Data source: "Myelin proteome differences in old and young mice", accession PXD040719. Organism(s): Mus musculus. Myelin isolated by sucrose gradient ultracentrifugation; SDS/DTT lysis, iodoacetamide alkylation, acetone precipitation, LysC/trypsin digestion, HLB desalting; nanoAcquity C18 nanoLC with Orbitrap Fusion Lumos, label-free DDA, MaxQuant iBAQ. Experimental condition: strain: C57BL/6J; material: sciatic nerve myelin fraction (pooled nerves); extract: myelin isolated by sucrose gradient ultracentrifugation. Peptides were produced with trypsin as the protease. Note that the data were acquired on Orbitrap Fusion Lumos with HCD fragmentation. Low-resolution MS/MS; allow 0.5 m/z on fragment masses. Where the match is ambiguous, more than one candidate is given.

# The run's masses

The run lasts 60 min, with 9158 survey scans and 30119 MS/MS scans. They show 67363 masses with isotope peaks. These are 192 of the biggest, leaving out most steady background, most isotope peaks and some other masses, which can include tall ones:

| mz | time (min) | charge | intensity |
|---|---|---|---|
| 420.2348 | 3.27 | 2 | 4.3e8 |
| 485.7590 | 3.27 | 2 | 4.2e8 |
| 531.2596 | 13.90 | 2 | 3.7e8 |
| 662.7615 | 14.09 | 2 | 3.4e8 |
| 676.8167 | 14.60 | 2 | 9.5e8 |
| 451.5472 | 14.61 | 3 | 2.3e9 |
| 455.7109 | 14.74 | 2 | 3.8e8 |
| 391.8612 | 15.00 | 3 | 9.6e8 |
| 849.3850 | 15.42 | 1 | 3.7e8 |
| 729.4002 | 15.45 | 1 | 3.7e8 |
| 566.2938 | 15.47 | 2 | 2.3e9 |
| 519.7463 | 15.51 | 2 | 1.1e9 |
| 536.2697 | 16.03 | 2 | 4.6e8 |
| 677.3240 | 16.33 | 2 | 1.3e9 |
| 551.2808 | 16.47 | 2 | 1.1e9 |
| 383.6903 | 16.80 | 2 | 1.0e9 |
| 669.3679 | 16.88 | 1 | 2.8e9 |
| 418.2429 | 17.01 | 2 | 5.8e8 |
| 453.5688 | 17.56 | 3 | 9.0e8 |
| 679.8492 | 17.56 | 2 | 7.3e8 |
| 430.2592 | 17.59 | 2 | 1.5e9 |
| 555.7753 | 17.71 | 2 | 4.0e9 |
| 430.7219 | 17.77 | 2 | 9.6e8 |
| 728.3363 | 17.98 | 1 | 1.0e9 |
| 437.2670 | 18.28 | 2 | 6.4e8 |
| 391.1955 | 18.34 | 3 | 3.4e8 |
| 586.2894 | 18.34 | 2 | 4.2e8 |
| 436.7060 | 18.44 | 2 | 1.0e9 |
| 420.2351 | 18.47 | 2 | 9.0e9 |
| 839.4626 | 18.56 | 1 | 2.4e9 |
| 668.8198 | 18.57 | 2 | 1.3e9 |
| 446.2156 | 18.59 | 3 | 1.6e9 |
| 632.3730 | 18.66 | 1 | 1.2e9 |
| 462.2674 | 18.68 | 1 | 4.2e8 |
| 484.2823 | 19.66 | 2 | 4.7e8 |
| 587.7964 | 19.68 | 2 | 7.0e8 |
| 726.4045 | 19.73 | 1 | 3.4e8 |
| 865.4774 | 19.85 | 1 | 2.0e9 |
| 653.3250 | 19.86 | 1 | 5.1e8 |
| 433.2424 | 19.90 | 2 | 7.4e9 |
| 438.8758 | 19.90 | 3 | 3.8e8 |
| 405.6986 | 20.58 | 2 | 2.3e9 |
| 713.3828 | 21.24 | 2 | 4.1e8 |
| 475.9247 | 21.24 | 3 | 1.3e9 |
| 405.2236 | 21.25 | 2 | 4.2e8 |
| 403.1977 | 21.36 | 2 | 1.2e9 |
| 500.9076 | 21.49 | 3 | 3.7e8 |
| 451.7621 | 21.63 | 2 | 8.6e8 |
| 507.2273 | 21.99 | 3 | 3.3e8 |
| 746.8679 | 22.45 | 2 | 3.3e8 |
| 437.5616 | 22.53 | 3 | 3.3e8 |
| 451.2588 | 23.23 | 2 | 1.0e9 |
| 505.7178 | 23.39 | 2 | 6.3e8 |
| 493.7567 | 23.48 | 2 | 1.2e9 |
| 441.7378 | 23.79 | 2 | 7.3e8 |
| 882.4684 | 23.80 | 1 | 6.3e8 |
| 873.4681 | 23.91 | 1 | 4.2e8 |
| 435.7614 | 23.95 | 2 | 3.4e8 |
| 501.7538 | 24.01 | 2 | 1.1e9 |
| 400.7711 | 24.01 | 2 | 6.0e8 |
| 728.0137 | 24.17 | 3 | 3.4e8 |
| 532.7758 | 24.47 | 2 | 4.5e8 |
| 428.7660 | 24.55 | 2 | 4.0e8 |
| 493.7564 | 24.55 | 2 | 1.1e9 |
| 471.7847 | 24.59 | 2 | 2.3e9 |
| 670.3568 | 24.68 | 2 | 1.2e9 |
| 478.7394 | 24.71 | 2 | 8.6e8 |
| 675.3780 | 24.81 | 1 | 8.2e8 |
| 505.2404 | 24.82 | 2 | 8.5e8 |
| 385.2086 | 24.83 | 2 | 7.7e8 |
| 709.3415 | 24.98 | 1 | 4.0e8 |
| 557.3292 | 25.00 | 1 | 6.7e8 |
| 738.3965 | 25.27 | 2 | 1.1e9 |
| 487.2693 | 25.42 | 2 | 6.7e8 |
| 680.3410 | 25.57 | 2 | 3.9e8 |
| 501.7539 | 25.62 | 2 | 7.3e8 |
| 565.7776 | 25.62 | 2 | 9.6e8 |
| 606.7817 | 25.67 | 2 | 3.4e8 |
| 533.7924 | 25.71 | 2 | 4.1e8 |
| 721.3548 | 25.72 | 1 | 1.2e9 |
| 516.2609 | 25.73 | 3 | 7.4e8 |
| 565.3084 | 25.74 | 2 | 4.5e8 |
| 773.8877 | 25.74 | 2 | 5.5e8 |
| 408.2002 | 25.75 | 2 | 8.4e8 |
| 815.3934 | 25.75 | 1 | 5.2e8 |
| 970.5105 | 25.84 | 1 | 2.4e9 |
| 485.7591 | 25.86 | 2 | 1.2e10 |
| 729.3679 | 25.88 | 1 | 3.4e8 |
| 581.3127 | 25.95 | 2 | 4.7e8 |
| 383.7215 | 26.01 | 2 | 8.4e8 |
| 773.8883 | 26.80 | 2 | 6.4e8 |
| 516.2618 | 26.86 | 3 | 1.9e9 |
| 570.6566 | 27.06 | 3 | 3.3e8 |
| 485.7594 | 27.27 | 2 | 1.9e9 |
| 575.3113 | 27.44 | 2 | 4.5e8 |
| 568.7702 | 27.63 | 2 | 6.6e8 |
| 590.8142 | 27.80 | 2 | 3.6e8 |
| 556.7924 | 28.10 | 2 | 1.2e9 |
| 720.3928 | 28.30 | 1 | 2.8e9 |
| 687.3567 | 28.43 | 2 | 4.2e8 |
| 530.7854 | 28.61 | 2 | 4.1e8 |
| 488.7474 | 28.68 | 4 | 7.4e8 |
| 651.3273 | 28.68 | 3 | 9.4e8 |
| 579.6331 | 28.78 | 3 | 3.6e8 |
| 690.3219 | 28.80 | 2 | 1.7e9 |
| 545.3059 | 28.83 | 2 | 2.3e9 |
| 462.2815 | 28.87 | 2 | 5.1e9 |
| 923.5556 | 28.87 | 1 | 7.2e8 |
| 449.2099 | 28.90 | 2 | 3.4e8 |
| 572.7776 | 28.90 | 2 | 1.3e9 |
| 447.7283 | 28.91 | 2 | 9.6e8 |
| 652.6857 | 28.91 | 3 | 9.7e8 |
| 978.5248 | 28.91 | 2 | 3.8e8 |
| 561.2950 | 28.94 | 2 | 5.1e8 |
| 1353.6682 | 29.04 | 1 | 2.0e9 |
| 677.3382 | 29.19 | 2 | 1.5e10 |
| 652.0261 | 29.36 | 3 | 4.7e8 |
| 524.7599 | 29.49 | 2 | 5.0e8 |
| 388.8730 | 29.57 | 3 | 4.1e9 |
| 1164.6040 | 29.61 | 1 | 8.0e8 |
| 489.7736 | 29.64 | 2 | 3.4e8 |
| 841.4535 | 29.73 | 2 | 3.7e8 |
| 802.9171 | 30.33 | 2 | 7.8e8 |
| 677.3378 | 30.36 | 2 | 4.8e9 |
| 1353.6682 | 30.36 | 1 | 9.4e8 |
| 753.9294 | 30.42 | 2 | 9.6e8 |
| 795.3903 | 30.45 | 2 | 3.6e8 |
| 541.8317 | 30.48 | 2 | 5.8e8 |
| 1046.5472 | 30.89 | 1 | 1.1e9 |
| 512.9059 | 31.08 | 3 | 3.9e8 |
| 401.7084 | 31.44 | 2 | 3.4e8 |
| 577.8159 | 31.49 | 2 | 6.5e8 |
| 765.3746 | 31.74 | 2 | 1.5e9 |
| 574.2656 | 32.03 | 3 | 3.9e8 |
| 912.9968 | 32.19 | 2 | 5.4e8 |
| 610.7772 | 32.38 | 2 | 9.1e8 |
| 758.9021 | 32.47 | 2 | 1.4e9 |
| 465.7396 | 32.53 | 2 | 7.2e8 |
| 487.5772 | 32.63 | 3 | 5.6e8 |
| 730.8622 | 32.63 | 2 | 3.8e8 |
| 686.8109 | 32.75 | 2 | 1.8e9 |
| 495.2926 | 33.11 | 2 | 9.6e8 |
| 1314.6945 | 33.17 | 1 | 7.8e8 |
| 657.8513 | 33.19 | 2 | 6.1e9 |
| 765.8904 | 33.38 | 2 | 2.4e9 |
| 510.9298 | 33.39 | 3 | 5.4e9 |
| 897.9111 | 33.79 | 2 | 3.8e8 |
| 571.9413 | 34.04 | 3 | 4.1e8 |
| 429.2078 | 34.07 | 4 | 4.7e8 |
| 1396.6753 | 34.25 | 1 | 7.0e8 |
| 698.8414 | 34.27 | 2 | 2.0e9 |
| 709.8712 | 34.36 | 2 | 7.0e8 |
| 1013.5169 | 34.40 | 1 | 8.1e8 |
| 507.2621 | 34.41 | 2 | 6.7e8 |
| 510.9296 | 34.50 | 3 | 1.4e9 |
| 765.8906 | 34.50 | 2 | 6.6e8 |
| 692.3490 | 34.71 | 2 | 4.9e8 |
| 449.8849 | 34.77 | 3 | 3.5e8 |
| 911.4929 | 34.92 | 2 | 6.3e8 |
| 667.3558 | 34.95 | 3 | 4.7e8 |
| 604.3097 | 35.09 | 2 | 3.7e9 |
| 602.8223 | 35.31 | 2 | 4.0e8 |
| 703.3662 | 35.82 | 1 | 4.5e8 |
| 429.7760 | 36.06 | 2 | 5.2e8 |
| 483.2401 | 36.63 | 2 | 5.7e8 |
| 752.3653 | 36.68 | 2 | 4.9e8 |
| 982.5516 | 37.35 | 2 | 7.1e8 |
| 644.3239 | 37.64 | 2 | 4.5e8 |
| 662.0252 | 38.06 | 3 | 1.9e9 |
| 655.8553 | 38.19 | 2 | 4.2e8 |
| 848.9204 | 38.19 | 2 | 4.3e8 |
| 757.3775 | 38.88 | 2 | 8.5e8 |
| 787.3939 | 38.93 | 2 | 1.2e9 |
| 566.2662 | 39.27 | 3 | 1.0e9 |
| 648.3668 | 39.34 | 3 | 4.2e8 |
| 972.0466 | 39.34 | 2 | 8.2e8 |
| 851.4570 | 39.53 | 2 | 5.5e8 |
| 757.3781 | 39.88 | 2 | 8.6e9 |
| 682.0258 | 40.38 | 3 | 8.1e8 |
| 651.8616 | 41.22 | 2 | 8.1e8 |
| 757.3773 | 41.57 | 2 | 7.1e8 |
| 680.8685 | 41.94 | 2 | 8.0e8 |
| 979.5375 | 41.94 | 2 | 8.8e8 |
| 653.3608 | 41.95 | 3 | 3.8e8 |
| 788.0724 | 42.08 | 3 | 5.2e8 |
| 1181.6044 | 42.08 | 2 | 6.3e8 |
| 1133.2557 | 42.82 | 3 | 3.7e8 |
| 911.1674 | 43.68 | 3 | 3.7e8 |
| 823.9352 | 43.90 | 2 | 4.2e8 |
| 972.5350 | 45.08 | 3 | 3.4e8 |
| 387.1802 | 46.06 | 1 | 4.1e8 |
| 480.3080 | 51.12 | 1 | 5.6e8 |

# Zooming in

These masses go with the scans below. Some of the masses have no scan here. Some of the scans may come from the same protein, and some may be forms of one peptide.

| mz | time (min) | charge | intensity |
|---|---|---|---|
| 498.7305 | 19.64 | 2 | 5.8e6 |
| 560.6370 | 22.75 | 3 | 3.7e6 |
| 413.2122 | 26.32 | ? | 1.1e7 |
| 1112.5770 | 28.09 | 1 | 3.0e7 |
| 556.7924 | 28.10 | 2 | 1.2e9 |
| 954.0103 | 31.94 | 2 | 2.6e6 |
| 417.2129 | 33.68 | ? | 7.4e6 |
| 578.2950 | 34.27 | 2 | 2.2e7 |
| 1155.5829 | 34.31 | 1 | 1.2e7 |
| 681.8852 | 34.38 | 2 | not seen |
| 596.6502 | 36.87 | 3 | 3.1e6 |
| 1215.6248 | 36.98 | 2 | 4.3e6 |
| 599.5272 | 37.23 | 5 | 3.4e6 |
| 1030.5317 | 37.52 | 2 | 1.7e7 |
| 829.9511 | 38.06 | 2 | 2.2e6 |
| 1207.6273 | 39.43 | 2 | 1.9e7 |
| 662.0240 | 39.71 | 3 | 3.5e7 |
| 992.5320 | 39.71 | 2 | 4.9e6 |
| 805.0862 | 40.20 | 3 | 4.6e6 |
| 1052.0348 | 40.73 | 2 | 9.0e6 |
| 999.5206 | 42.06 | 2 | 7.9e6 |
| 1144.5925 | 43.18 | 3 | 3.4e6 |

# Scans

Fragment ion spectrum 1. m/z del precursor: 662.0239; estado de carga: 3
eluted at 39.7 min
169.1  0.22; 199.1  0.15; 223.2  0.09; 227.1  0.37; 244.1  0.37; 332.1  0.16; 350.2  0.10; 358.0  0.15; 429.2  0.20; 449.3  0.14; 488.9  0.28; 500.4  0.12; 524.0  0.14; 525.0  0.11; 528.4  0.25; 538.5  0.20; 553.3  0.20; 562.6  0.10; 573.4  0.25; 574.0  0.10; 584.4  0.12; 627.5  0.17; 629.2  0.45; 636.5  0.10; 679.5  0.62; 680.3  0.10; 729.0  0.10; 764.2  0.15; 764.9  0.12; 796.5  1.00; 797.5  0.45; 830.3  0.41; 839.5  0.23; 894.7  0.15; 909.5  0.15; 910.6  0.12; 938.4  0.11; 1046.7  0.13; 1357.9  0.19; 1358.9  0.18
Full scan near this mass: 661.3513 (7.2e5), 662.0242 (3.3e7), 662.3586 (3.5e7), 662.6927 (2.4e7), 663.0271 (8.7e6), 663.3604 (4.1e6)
Shortlist:
#1 VPEMAVPDVHLPDVQLPK, 99%
From: Periaxin (Prx, O55103)
Ions assigned:
ion	m/z
y2	244.1
y9++	524.0
b5	528.4
b10++	538.5
y10++	573.4
y5	584.4
b6	627.5
y17+++	629.2
y12++	679.5
y13++	729.0
y14++	764.9
y7	796.5
y7 iso1	797.5
y15++	830.3
b8	839.5
y16++	894.7
y8	909.5
y9	1046.7
y12	1357.9
y12 iso1	1358.9

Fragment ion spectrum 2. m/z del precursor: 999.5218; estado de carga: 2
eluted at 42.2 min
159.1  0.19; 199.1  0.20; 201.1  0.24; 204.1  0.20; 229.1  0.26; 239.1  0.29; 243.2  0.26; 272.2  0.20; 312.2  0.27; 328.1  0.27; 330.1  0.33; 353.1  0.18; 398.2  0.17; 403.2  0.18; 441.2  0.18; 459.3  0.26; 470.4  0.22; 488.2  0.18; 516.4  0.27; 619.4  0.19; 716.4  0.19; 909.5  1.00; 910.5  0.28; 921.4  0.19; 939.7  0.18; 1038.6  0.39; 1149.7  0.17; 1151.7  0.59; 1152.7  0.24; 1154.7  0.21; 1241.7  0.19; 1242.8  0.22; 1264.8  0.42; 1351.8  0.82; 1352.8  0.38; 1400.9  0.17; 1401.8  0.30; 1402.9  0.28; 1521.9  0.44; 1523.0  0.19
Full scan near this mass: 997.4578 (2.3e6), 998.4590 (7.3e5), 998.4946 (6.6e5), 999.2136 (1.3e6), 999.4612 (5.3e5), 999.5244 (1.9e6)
Shortlist:
#1 MPTFGLSLLEPRPSGPEAV, 90%
From: Periaxin (Prx, O55103)
Ions assigned:
ion	m/z
a2	201.1
b2	229.1
b3-H2O	312.2
b3	330.1
b4-H2O	459.3
b5-H2O	516.4
a6	619.4
b7-H2O	716.4
y9	909.5
y9 iso1	910.5
y10	1038.6
y11	1151.7
y11 iso1	1152.7
y12	1264.8
y13	1351.8
y13 iso1	1352.8
y15	1521.9
y15 iso1	1523.0

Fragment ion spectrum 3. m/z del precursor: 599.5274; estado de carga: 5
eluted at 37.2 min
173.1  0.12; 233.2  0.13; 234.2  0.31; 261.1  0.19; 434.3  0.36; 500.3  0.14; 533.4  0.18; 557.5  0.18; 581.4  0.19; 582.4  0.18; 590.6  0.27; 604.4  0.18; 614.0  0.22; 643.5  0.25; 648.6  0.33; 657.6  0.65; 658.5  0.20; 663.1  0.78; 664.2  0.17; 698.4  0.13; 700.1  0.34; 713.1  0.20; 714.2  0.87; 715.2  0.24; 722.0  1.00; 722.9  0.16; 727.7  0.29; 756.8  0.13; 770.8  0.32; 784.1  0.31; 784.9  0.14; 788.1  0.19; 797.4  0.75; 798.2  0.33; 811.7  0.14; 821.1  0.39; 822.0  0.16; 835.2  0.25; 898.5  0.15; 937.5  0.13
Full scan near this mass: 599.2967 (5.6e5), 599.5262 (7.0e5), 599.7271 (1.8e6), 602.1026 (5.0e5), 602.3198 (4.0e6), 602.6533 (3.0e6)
Shortlist:
#1 GPRLRMPTFGLSLLEPRPSGPEAVAESK isolated at M+1, 90%
From: Periaxin (Prx, O55103)
Ions assigned:
ion	m/z
y2	234.2
y4	434.3
y5	533.4
b10++	557.5
y6	604.4
b11++	614.0
b12++	657.6
y13++	663.1
b13++	714.2
b20+++	722.0
y14++	727.7
b14++	770.8
y15++	784.1
b22+++	797.4
b23+++	821.1
b15++	835.2

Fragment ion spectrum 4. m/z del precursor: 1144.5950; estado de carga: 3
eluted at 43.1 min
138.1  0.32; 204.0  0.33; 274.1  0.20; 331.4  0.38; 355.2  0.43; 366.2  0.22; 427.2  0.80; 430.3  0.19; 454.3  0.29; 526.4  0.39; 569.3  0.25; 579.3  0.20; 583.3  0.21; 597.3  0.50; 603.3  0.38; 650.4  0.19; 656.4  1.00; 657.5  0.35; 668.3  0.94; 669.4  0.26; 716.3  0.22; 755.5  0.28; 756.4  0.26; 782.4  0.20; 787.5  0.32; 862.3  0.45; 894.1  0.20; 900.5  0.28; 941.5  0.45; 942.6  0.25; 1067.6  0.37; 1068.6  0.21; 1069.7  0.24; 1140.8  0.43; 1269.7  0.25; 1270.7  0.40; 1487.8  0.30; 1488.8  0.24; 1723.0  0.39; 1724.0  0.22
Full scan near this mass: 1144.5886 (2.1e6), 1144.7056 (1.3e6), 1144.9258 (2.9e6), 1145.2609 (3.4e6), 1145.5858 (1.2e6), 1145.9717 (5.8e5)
Shortlist: no confident match

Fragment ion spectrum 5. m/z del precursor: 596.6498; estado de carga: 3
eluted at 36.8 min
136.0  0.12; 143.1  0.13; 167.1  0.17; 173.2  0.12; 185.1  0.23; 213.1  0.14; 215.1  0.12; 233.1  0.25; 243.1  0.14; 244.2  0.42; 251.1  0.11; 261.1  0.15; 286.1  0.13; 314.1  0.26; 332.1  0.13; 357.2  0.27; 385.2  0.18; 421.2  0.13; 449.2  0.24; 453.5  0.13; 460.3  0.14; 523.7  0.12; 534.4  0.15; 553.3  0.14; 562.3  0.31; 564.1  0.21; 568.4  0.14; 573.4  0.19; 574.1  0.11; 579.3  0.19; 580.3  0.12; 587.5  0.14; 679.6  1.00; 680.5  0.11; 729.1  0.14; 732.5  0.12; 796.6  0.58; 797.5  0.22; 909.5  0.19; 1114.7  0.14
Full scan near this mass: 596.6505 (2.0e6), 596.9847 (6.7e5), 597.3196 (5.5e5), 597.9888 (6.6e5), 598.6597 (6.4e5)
Relative to scan 1, the neutral mass is about 196.12 Da lighter. Shared peaks include that scan's y2, y7, y8, y9++, y10++, y12++ and y13++. Shifted by that mass: that scan's b5 to 332.1 (b3 here).
Shortlist:
#1 EMAVPDVHLPDVQLPK, 99%
From: Periaxin (Prx, O55103)
Ions assigned:
ion	m/z
a2	233.1
b2-H2O or y4++	243.1
y2	244.2
b2	261.1
b3-H2O	314.1
b3	332.1
y3	357.2
y11+++	421.2
y12+++	453.5
y9++	523.7
y10++	573.4
y12++	679.6
y13++	729.1
y7	796.6
y7 iso1	797.5
y8	909.5

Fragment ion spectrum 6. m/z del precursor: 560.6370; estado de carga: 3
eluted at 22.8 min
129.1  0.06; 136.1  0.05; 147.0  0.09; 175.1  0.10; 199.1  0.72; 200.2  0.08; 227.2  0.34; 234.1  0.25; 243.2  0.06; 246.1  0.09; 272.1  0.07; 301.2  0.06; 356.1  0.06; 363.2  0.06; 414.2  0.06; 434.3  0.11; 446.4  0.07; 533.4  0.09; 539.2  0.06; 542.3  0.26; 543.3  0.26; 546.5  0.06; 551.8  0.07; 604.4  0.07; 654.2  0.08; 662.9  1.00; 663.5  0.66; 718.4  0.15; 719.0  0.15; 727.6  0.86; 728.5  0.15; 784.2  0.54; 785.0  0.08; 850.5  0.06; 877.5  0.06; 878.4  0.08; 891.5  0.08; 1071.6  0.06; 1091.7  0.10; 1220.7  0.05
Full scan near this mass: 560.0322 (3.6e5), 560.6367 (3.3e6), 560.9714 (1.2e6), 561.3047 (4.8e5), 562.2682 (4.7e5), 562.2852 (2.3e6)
Shortlist:
#1 LLEPRPSGPEAVAESK, 99%
From: Periaxin (Prx, O55103)
Ions assigned:
ion	m/z
y1-H2O	129.1
y1	147.0
a2	199.1
b2	227.2
y2	234.1
b3	356.1
y3	363.2
y4	434.3
y5	533.4
b10++	539.2
y6	604.4
y13++	662.9
y14-H2O++	718.4
y14++	727.6
y15++	784.2
b8	850.5
y11	1071.6

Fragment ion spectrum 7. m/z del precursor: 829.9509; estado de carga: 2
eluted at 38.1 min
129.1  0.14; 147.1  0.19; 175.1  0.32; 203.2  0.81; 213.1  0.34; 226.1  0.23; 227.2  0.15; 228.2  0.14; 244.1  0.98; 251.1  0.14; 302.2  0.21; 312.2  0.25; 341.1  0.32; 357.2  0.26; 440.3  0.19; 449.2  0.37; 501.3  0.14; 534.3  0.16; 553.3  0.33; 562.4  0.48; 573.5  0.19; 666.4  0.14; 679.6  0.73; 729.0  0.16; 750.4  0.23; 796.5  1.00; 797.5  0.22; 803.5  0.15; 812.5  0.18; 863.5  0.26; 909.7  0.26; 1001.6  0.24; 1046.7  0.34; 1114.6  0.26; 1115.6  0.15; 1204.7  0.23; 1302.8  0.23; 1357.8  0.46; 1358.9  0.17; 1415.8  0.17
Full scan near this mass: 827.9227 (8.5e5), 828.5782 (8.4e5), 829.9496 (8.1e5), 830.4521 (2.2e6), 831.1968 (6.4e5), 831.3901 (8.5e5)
Compared with scan 5, this peptide measures about 129.04 Da lighter. Recurring here: that scan's y2, y3, y7, y8, y10++, y12++ and y13++. Moved by the same mass: scan 5's b3 to 203.2 (b2 here).
Shortlist:
#1 MAVPDVHLPDVQLPK, 99%
From: Periaxin (Prx, O55103)
Ions assigned:
ion	m/z
y1-H2O	129.1
y1	147.1
a2	175.1
b2	203.2
y2-H2O	226.1
y2	244.1
b3	302.2
y3	357.2
y10++	573.5
y12++	679.6
y13++	729.0
b7	750.4
y7	796.5
y7 iso1	797.5
b8	863.5
y8	909.7
y9	1046.7
b12	1302.8
y12	1357.8
y12 iso1	1358.9
b13	1415.8

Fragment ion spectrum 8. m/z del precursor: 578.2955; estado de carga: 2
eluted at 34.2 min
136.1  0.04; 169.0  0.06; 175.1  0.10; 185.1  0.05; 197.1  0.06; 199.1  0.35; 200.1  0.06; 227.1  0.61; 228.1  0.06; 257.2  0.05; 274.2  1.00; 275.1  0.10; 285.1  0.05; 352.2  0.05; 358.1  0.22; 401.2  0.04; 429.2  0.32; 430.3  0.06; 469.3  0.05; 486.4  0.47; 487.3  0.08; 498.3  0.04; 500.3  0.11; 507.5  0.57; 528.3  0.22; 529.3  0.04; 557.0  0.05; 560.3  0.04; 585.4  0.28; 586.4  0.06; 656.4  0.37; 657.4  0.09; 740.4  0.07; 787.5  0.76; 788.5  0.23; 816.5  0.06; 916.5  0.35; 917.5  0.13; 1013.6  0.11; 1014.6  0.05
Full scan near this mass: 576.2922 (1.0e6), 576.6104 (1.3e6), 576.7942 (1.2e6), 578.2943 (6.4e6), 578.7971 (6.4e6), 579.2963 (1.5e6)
Shortlist:
#1 (carb)-VPEMAVPDVR, 90%
From: Periaxin (Prx, O55103)
Ions assigned:
ion	m/z
y1	175.1
y2-NH3	257.2
y2	274.2
b3-NH3	352.2
y4-NH3	469.3
y4	486.4
y4 iso1	487.3
y9-H2O++	498.3
b4	500.3
y9++	507.5
y5	585.4
y5 iso1	586.4
y6	656.4
y6 iso1	657.4
y7	787.5
y7 iso1	788.5
y8	916.5
y8 iso1	917.5
y9	1013.6
y9 iso1	1014.6

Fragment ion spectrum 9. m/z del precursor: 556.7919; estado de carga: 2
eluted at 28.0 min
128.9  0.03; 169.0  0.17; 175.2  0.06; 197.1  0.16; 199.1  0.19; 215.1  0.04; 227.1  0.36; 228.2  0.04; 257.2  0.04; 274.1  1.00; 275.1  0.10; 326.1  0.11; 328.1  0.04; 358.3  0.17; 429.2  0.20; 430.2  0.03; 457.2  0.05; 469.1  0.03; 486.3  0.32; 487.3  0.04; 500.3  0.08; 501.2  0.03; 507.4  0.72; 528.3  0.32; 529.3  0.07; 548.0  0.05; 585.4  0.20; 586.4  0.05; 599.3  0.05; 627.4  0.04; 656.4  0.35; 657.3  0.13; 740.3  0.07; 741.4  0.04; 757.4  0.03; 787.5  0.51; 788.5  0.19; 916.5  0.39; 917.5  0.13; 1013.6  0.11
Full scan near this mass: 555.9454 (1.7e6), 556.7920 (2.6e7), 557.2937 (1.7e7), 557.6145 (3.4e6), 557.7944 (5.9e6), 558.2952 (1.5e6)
Against scan 8, this peptide measures about 43.01 Da lighter. The peaks in common include that scan's y2, y4, y5, y6, y7, y8, y9 and y9++. Moved by the same mass: that scan's b4 to 457.2.
Shortlist:
#1 VPEMAVPDVR, 99%
From: Periaxin (Prx, O55103)
Ions assigned:
ion	m/z
a2	169.0
y1	175.2
b2	197.1
y2-NH3	257.2
y2	274.1
b3	326.1
a4	429.2
b4	457.2
y4-NH3	469.1
y4	486.3
y4 iso1	487.3
a5	500.3
y9++	507.4
b5	528.3
b5 iso1	529.3
p-H2O++	548.0
y5	585.4
y5 iso1	586.4
a6	599.3
b6	627.4
y6	656.4
y6 iso1	657.3
y7	787.5
y7 iso1	788.5
y8	916.5
y8 iso1	917.5
y9	1013.6

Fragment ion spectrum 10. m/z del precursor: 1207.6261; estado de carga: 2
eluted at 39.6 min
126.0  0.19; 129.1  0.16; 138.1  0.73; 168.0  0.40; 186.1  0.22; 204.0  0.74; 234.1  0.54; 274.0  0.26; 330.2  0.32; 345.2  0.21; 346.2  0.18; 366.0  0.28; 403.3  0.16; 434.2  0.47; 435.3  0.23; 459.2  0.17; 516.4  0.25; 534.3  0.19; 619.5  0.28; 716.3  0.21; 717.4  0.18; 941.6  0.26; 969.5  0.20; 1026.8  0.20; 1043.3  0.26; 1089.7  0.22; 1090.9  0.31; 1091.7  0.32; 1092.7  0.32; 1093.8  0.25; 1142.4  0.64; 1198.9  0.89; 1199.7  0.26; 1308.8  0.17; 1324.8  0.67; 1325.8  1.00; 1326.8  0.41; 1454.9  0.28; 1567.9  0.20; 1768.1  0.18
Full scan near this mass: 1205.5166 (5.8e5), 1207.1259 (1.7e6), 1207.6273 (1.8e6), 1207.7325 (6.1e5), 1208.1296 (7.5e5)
Shortlist:
#1 MPTFGLSLLEPRPSGPEAVAESK isolated at M+1, 90%
From: Periaxin (Prx, O55103)
Ions assigned:
ion	m/z
y1-H2O	129.1
y2	234.1
b3	330.2
y3-H2O	345.2
y4	434.2
b4-H2O	459.2
b5-H2O or y5-NH3	516.4
b5	534.3
a6	619.5
b7-H2O or y7-NH3	716.3
y19++	969.5
b10	1089.7
b21++	1090.9
y13	1324.8
b12-NH3	1325.8
b12-NH3 iso1	1326.8

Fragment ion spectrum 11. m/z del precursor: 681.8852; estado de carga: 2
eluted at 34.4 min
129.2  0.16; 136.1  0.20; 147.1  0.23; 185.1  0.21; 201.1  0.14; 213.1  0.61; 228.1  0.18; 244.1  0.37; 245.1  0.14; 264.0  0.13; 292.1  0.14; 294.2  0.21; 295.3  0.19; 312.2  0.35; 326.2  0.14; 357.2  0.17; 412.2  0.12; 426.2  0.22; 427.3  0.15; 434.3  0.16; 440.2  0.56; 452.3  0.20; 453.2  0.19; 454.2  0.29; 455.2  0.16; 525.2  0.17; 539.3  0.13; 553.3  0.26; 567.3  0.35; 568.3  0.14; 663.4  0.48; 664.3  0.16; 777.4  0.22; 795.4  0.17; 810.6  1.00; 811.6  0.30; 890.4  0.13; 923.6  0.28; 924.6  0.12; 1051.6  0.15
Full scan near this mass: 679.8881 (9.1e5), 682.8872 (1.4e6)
Shortlist:
#1 PDVQLPEVQLPK, 99%
From: Periaxin (Prx, O55103)
Ions assigned:
ion	m/z
y1-H2O	129.2
y1	147.1
a2	185.1
b2	213.1
y2	244.1
b3-H2O	294.2
b3	312.2
y3	357.2
a4	412.2
b4	440.2
a5	525.2
b5	553.3
y7	810.6
y7 iso1	811.6
y8	923.6
y8 iso1	924.6
y9	1051.6

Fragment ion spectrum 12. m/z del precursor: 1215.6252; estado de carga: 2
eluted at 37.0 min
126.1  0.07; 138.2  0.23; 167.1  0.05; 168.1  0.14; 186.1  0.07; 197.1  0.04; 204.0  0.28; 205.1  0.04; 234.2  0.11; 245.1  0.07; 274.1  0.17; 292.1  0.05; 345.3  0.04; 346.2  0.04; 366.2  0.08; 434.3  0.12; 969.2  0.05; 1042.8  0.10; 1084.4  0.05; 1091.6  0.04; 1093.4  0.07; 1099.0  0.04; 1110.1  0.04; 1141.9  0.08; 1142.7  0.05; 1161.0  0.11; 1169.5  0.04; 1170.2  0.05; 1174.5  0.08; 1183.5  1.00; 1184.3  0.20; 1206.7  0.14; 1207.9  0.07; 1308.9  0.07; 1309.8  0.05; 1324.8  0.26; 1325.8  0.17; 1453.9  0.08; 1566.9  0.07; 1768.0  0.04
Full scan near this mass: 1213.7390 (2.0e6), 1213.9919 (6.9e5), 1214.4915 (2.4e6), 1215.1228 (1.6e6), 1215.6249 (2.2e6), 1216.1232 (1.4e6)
Shortlist:
#1 M(ox)PTFGLSLLEPRPSGPEAVAESK isolated at M+1, 70%
#2 MP(ox)TFGLSLLEPRPSGPEAVAESK isolated at M+1, 20%
From: Periaxin (Prx, O55103)
Ions assigned for the leading candidate:
ion	m/z
y2	234.2
b2	245.1
y3-H2O	345.3
y4	434.3
y19++	969.2
y20++	1042.8
y21++	1093.4
y22++	1141.9
y13	1324.8
y13 iso1	1325.8
y14	1453.9
y15	1566.9

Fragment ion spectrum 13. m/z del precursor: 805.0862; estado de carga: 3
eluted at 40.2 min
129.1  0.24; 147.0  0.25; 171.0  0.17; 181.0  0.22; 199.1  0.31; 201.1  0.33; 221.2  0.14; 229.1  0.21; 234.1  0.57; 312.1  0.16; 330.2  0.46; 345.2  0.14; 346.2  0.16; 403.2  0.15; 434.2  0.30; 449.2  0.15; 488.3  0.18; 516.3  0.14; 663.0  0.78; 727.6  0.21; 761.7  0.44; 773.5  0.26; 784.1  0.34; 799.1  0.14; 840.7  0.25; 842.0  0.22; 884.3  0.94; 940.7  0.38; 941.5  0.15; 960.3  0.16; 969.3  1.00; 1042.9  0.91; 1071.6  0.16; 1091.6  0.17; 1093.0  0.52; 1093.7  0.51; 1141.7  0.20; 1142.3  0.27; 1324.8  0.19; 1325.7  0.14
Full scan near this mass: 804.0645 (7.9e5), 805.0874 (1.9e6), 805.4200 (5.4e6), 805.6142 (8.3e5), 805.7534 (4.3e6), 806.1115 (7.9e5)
Compared with scan 6, the neutral mass is about 733.35 Da heavier. The peaks in common include that scan's y1, y2, y4, y13++, y14++ and y15++.
Shortlist:
#1 MPTFGLSLLEPRPSGPEAVAESK, 99%
From: Periaxin (Prx, O55103)
Ions assigned:
ion	m/z
y1-H2O	129.1
y1	147.0
a2	201.1
b2	229.1
y2	234.1
b3-H2O	312.1
b3	330.2
y3-H2O	345.2
y3-NH3	346.2
y4	434.2
a4	449.2
y5-NH3 or b5-H2O	516.3
y13++	663.0
y14++	727.6
y22+++	761.7
y15++	784.1
p-H2O+++	799.1
y16++	840.7
y17++	884.3
y18++	940.7
y19++	969.3
y20++	1042.9
y11 or b10-H2O	1071.6
y21++	1093.0
y22++	1141.7
y13 or b12-H2O	1324.8

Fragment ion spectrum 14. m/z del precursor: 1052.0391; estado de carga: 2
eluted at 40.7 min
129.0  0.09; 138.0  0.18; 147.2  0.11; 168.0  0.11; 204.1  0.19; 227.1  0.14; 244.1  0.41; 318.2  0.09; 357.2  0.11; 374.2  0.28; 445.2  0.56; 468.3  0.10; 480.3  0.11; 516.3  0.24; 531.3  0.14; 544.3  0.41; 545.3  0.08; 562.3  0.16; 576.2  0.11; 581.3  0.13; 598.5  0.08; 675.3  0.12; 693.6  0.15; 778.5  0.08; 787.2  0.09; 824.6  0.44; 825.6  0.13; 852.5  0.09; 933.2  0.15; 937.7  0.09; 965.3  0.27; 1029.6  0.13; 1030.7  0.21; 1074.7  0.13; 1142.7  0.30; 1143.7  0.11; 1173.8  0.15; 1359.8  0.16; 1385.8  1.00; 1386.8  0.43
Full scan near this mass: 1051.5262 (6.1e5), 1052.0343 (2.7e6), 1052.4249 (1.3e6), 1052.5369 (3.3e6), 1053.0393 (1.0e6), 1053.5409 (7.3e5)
Shortlist:
#1 (carb)-MPEM(ox)AVPDVHLPELQLPK, 65%
#2 (carb)-MP(ox)EMAVPDVHLPELQLPK, 10%
From: Periaxin (Prx, O55103), if the peptide is right
Ions assigned for the leading candidate:
ion	m/z
y1 or a1	147.2
a2	244.1
y3	357.2
y4-NH3	468.3
b4-NH3	531.3
y5	598.5
y12++	693.6
y14++	778.5
y7	824.6
y7 iso1	825.6
y8	937.7
y17++	965.3
b9	1029.6
y9	1074.7
y10	1173.8
y12	1385.8
y12 iso1	1386.8

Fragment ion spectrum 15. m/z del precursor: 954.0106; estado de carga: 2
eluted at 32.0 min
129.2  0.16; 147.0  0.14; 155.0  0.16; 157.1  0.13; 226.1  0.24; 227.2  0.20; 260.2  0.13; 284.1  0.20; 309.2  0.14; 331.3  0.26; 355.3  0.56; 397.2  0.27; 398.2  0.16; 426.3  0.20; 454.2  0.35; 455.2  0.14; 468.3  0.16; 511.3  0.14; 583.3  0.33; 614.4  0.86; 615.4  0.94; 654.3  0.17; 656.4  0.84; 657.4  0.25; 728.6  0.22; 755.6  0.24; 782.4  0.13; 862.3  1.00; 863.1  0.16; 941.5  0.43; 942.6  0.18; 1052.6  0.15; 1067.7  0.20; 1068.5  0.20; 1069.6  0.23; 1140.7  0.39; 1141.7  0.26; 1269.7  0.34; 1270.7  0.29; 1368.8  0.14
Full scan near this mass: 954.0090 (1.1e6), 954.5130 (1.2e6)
Shortlist:
#1 ALPGAEVEAQGEVPEVALK, 99%
From: Periaxin (Prx, O55103)
Ions assigned:
ion	m/z
y1-H2O	129.2
y1	147.0
a2	157.1
y2	260.2
y3	331.3
a6	511.3
y6	656.4
y6 iso1	657.4
y7	755.6
y17++	862.3
y9	941.5
y9 iso1	942.6
y10-NH3	1052.6
y10	1069.6
y11	1140.7
y11 iso1	1141.7
y12	1269.7
y12 iso1	1270.7
y13	1368.8

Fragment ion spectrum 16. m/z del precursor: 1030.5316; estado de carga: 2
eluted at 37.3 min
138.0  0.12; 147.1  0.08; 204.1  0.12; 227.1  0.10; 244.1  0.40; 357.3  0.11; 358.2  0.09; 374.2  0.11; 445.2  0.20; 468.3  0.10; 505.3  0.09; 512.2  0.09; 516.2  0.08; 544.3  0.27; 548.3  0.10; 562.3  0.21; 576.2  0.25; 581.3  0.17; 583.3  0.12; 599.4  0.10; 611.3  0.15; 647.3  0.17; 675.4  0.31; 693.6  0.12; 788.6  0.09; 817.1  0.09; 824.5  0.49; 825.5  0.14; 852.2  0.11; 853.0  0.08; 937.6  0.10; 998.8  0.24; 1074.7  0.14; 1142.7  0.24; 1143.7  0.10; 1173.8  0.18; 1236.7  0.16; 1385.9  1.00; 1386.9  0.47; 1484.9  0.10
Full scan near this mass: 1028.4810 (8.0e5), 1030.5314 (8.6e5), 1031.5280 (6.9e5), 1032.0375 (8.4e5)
Shortlist:
#1 MPEM(ox)AVPDVHLPELQLPK, 70%
#2 M(ox)PEMAVPDVHLPELQLPK, 30%
From: Periaxin (Prx, O55103)
Ions assigned for the leading candidate:
ion	m/z
y1	147.1
y2-NH3	227.1
y2	244.1
y3	357.3
b3	358.2
y4-NH3	468.3
b4	505.3
a5	548.3
b10++	562.3
b5	576.2
a6	647.3
b6	675.4
y12++	693.6
b14++	788.6
y7	824.5
y7 iso1	825.5
y15++	852.2
y8	937.6
y9	1074.7
y10	1173.8
b11	1236.7
y12	1385.9
y12 iso1	1386.9
y13	1484.9

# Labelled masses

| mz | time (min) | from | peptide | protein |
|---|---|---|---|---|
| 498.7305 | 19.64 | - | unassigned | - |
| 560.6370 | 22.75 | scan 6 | LLEPRPSGPEAVAESK | Prx |
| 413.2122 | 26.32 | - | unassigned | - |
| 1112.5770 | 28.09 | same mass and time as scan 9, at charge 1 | VPEMAVPDVR | Prx |
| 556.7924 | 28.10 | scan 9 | VPEMAVPDVR | Prx |
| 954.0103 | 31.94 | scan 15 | ALPGAEVEAQGEVPEVALK | Prx |
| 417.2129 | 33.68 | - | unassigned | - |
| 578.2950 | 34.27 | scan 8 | (carb)-VPEMAVPDVR | Prx |
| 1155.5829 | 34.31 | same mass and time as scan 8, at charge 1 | (carb)-VPEMAVPDVR | Prx |
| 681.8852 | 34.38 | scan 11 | PDVQLPEVQLPK | Prx |
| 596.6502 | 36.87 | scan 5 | EMAVPDVHLPDVQLPK | Prx |
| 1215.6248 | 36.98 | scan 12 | M(ox)PTFGLSLLEPRPSGPEAVAESK isolated at M+1 (site uncertain) | Prx |
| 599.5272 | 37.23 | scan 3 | GPRLRMPTFGLSLLEPRPSGPEAVAESK isolated at M+1 | Prx |
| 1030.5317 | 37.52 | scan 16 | MPEM(ox)AVPDVHLPELQLPK (site uncertain) | Prx |
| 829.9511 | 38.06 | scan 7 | MAVPDVHLPDVQLPK | Prx |
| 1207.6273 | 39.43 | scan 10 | MPTFGLSLLEPRPSGPEAVAESK isolated at M+1 | Prx |
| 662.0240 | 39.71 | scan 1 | VPEMAVPDVHLPDVQLPK | Prx |
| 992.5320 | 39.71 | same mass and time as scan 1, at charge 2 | VPEMAVPDVHLPDVQLPK | Prx |
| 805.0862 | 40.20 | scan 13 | MPTFGLSLLEPRPSGPEAVAESK | Prx |
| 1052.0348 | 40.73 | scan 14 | (carb)-MPEM(ox)AVPDVHLPELQLPK (uncertain) | Prx, if the peptide is right |
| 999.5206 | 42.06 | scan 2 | MPTFGLSLLEPRPSGPEAV | Prx |
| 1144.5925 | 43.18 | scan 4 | unassigned | - |

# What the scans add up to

- Scans 1, 2, 3, 5, 6, 7, 8, 9, 10, 11, 12, 13, 15 and 16: 11 peptides of Periaxin (Prx, O55103). These scans cover residues 338-356, 388-415, 462-473, 515-530, 539-556, 570-579 and 596-613 of its 1391 residues. Scan 14 may belong here too.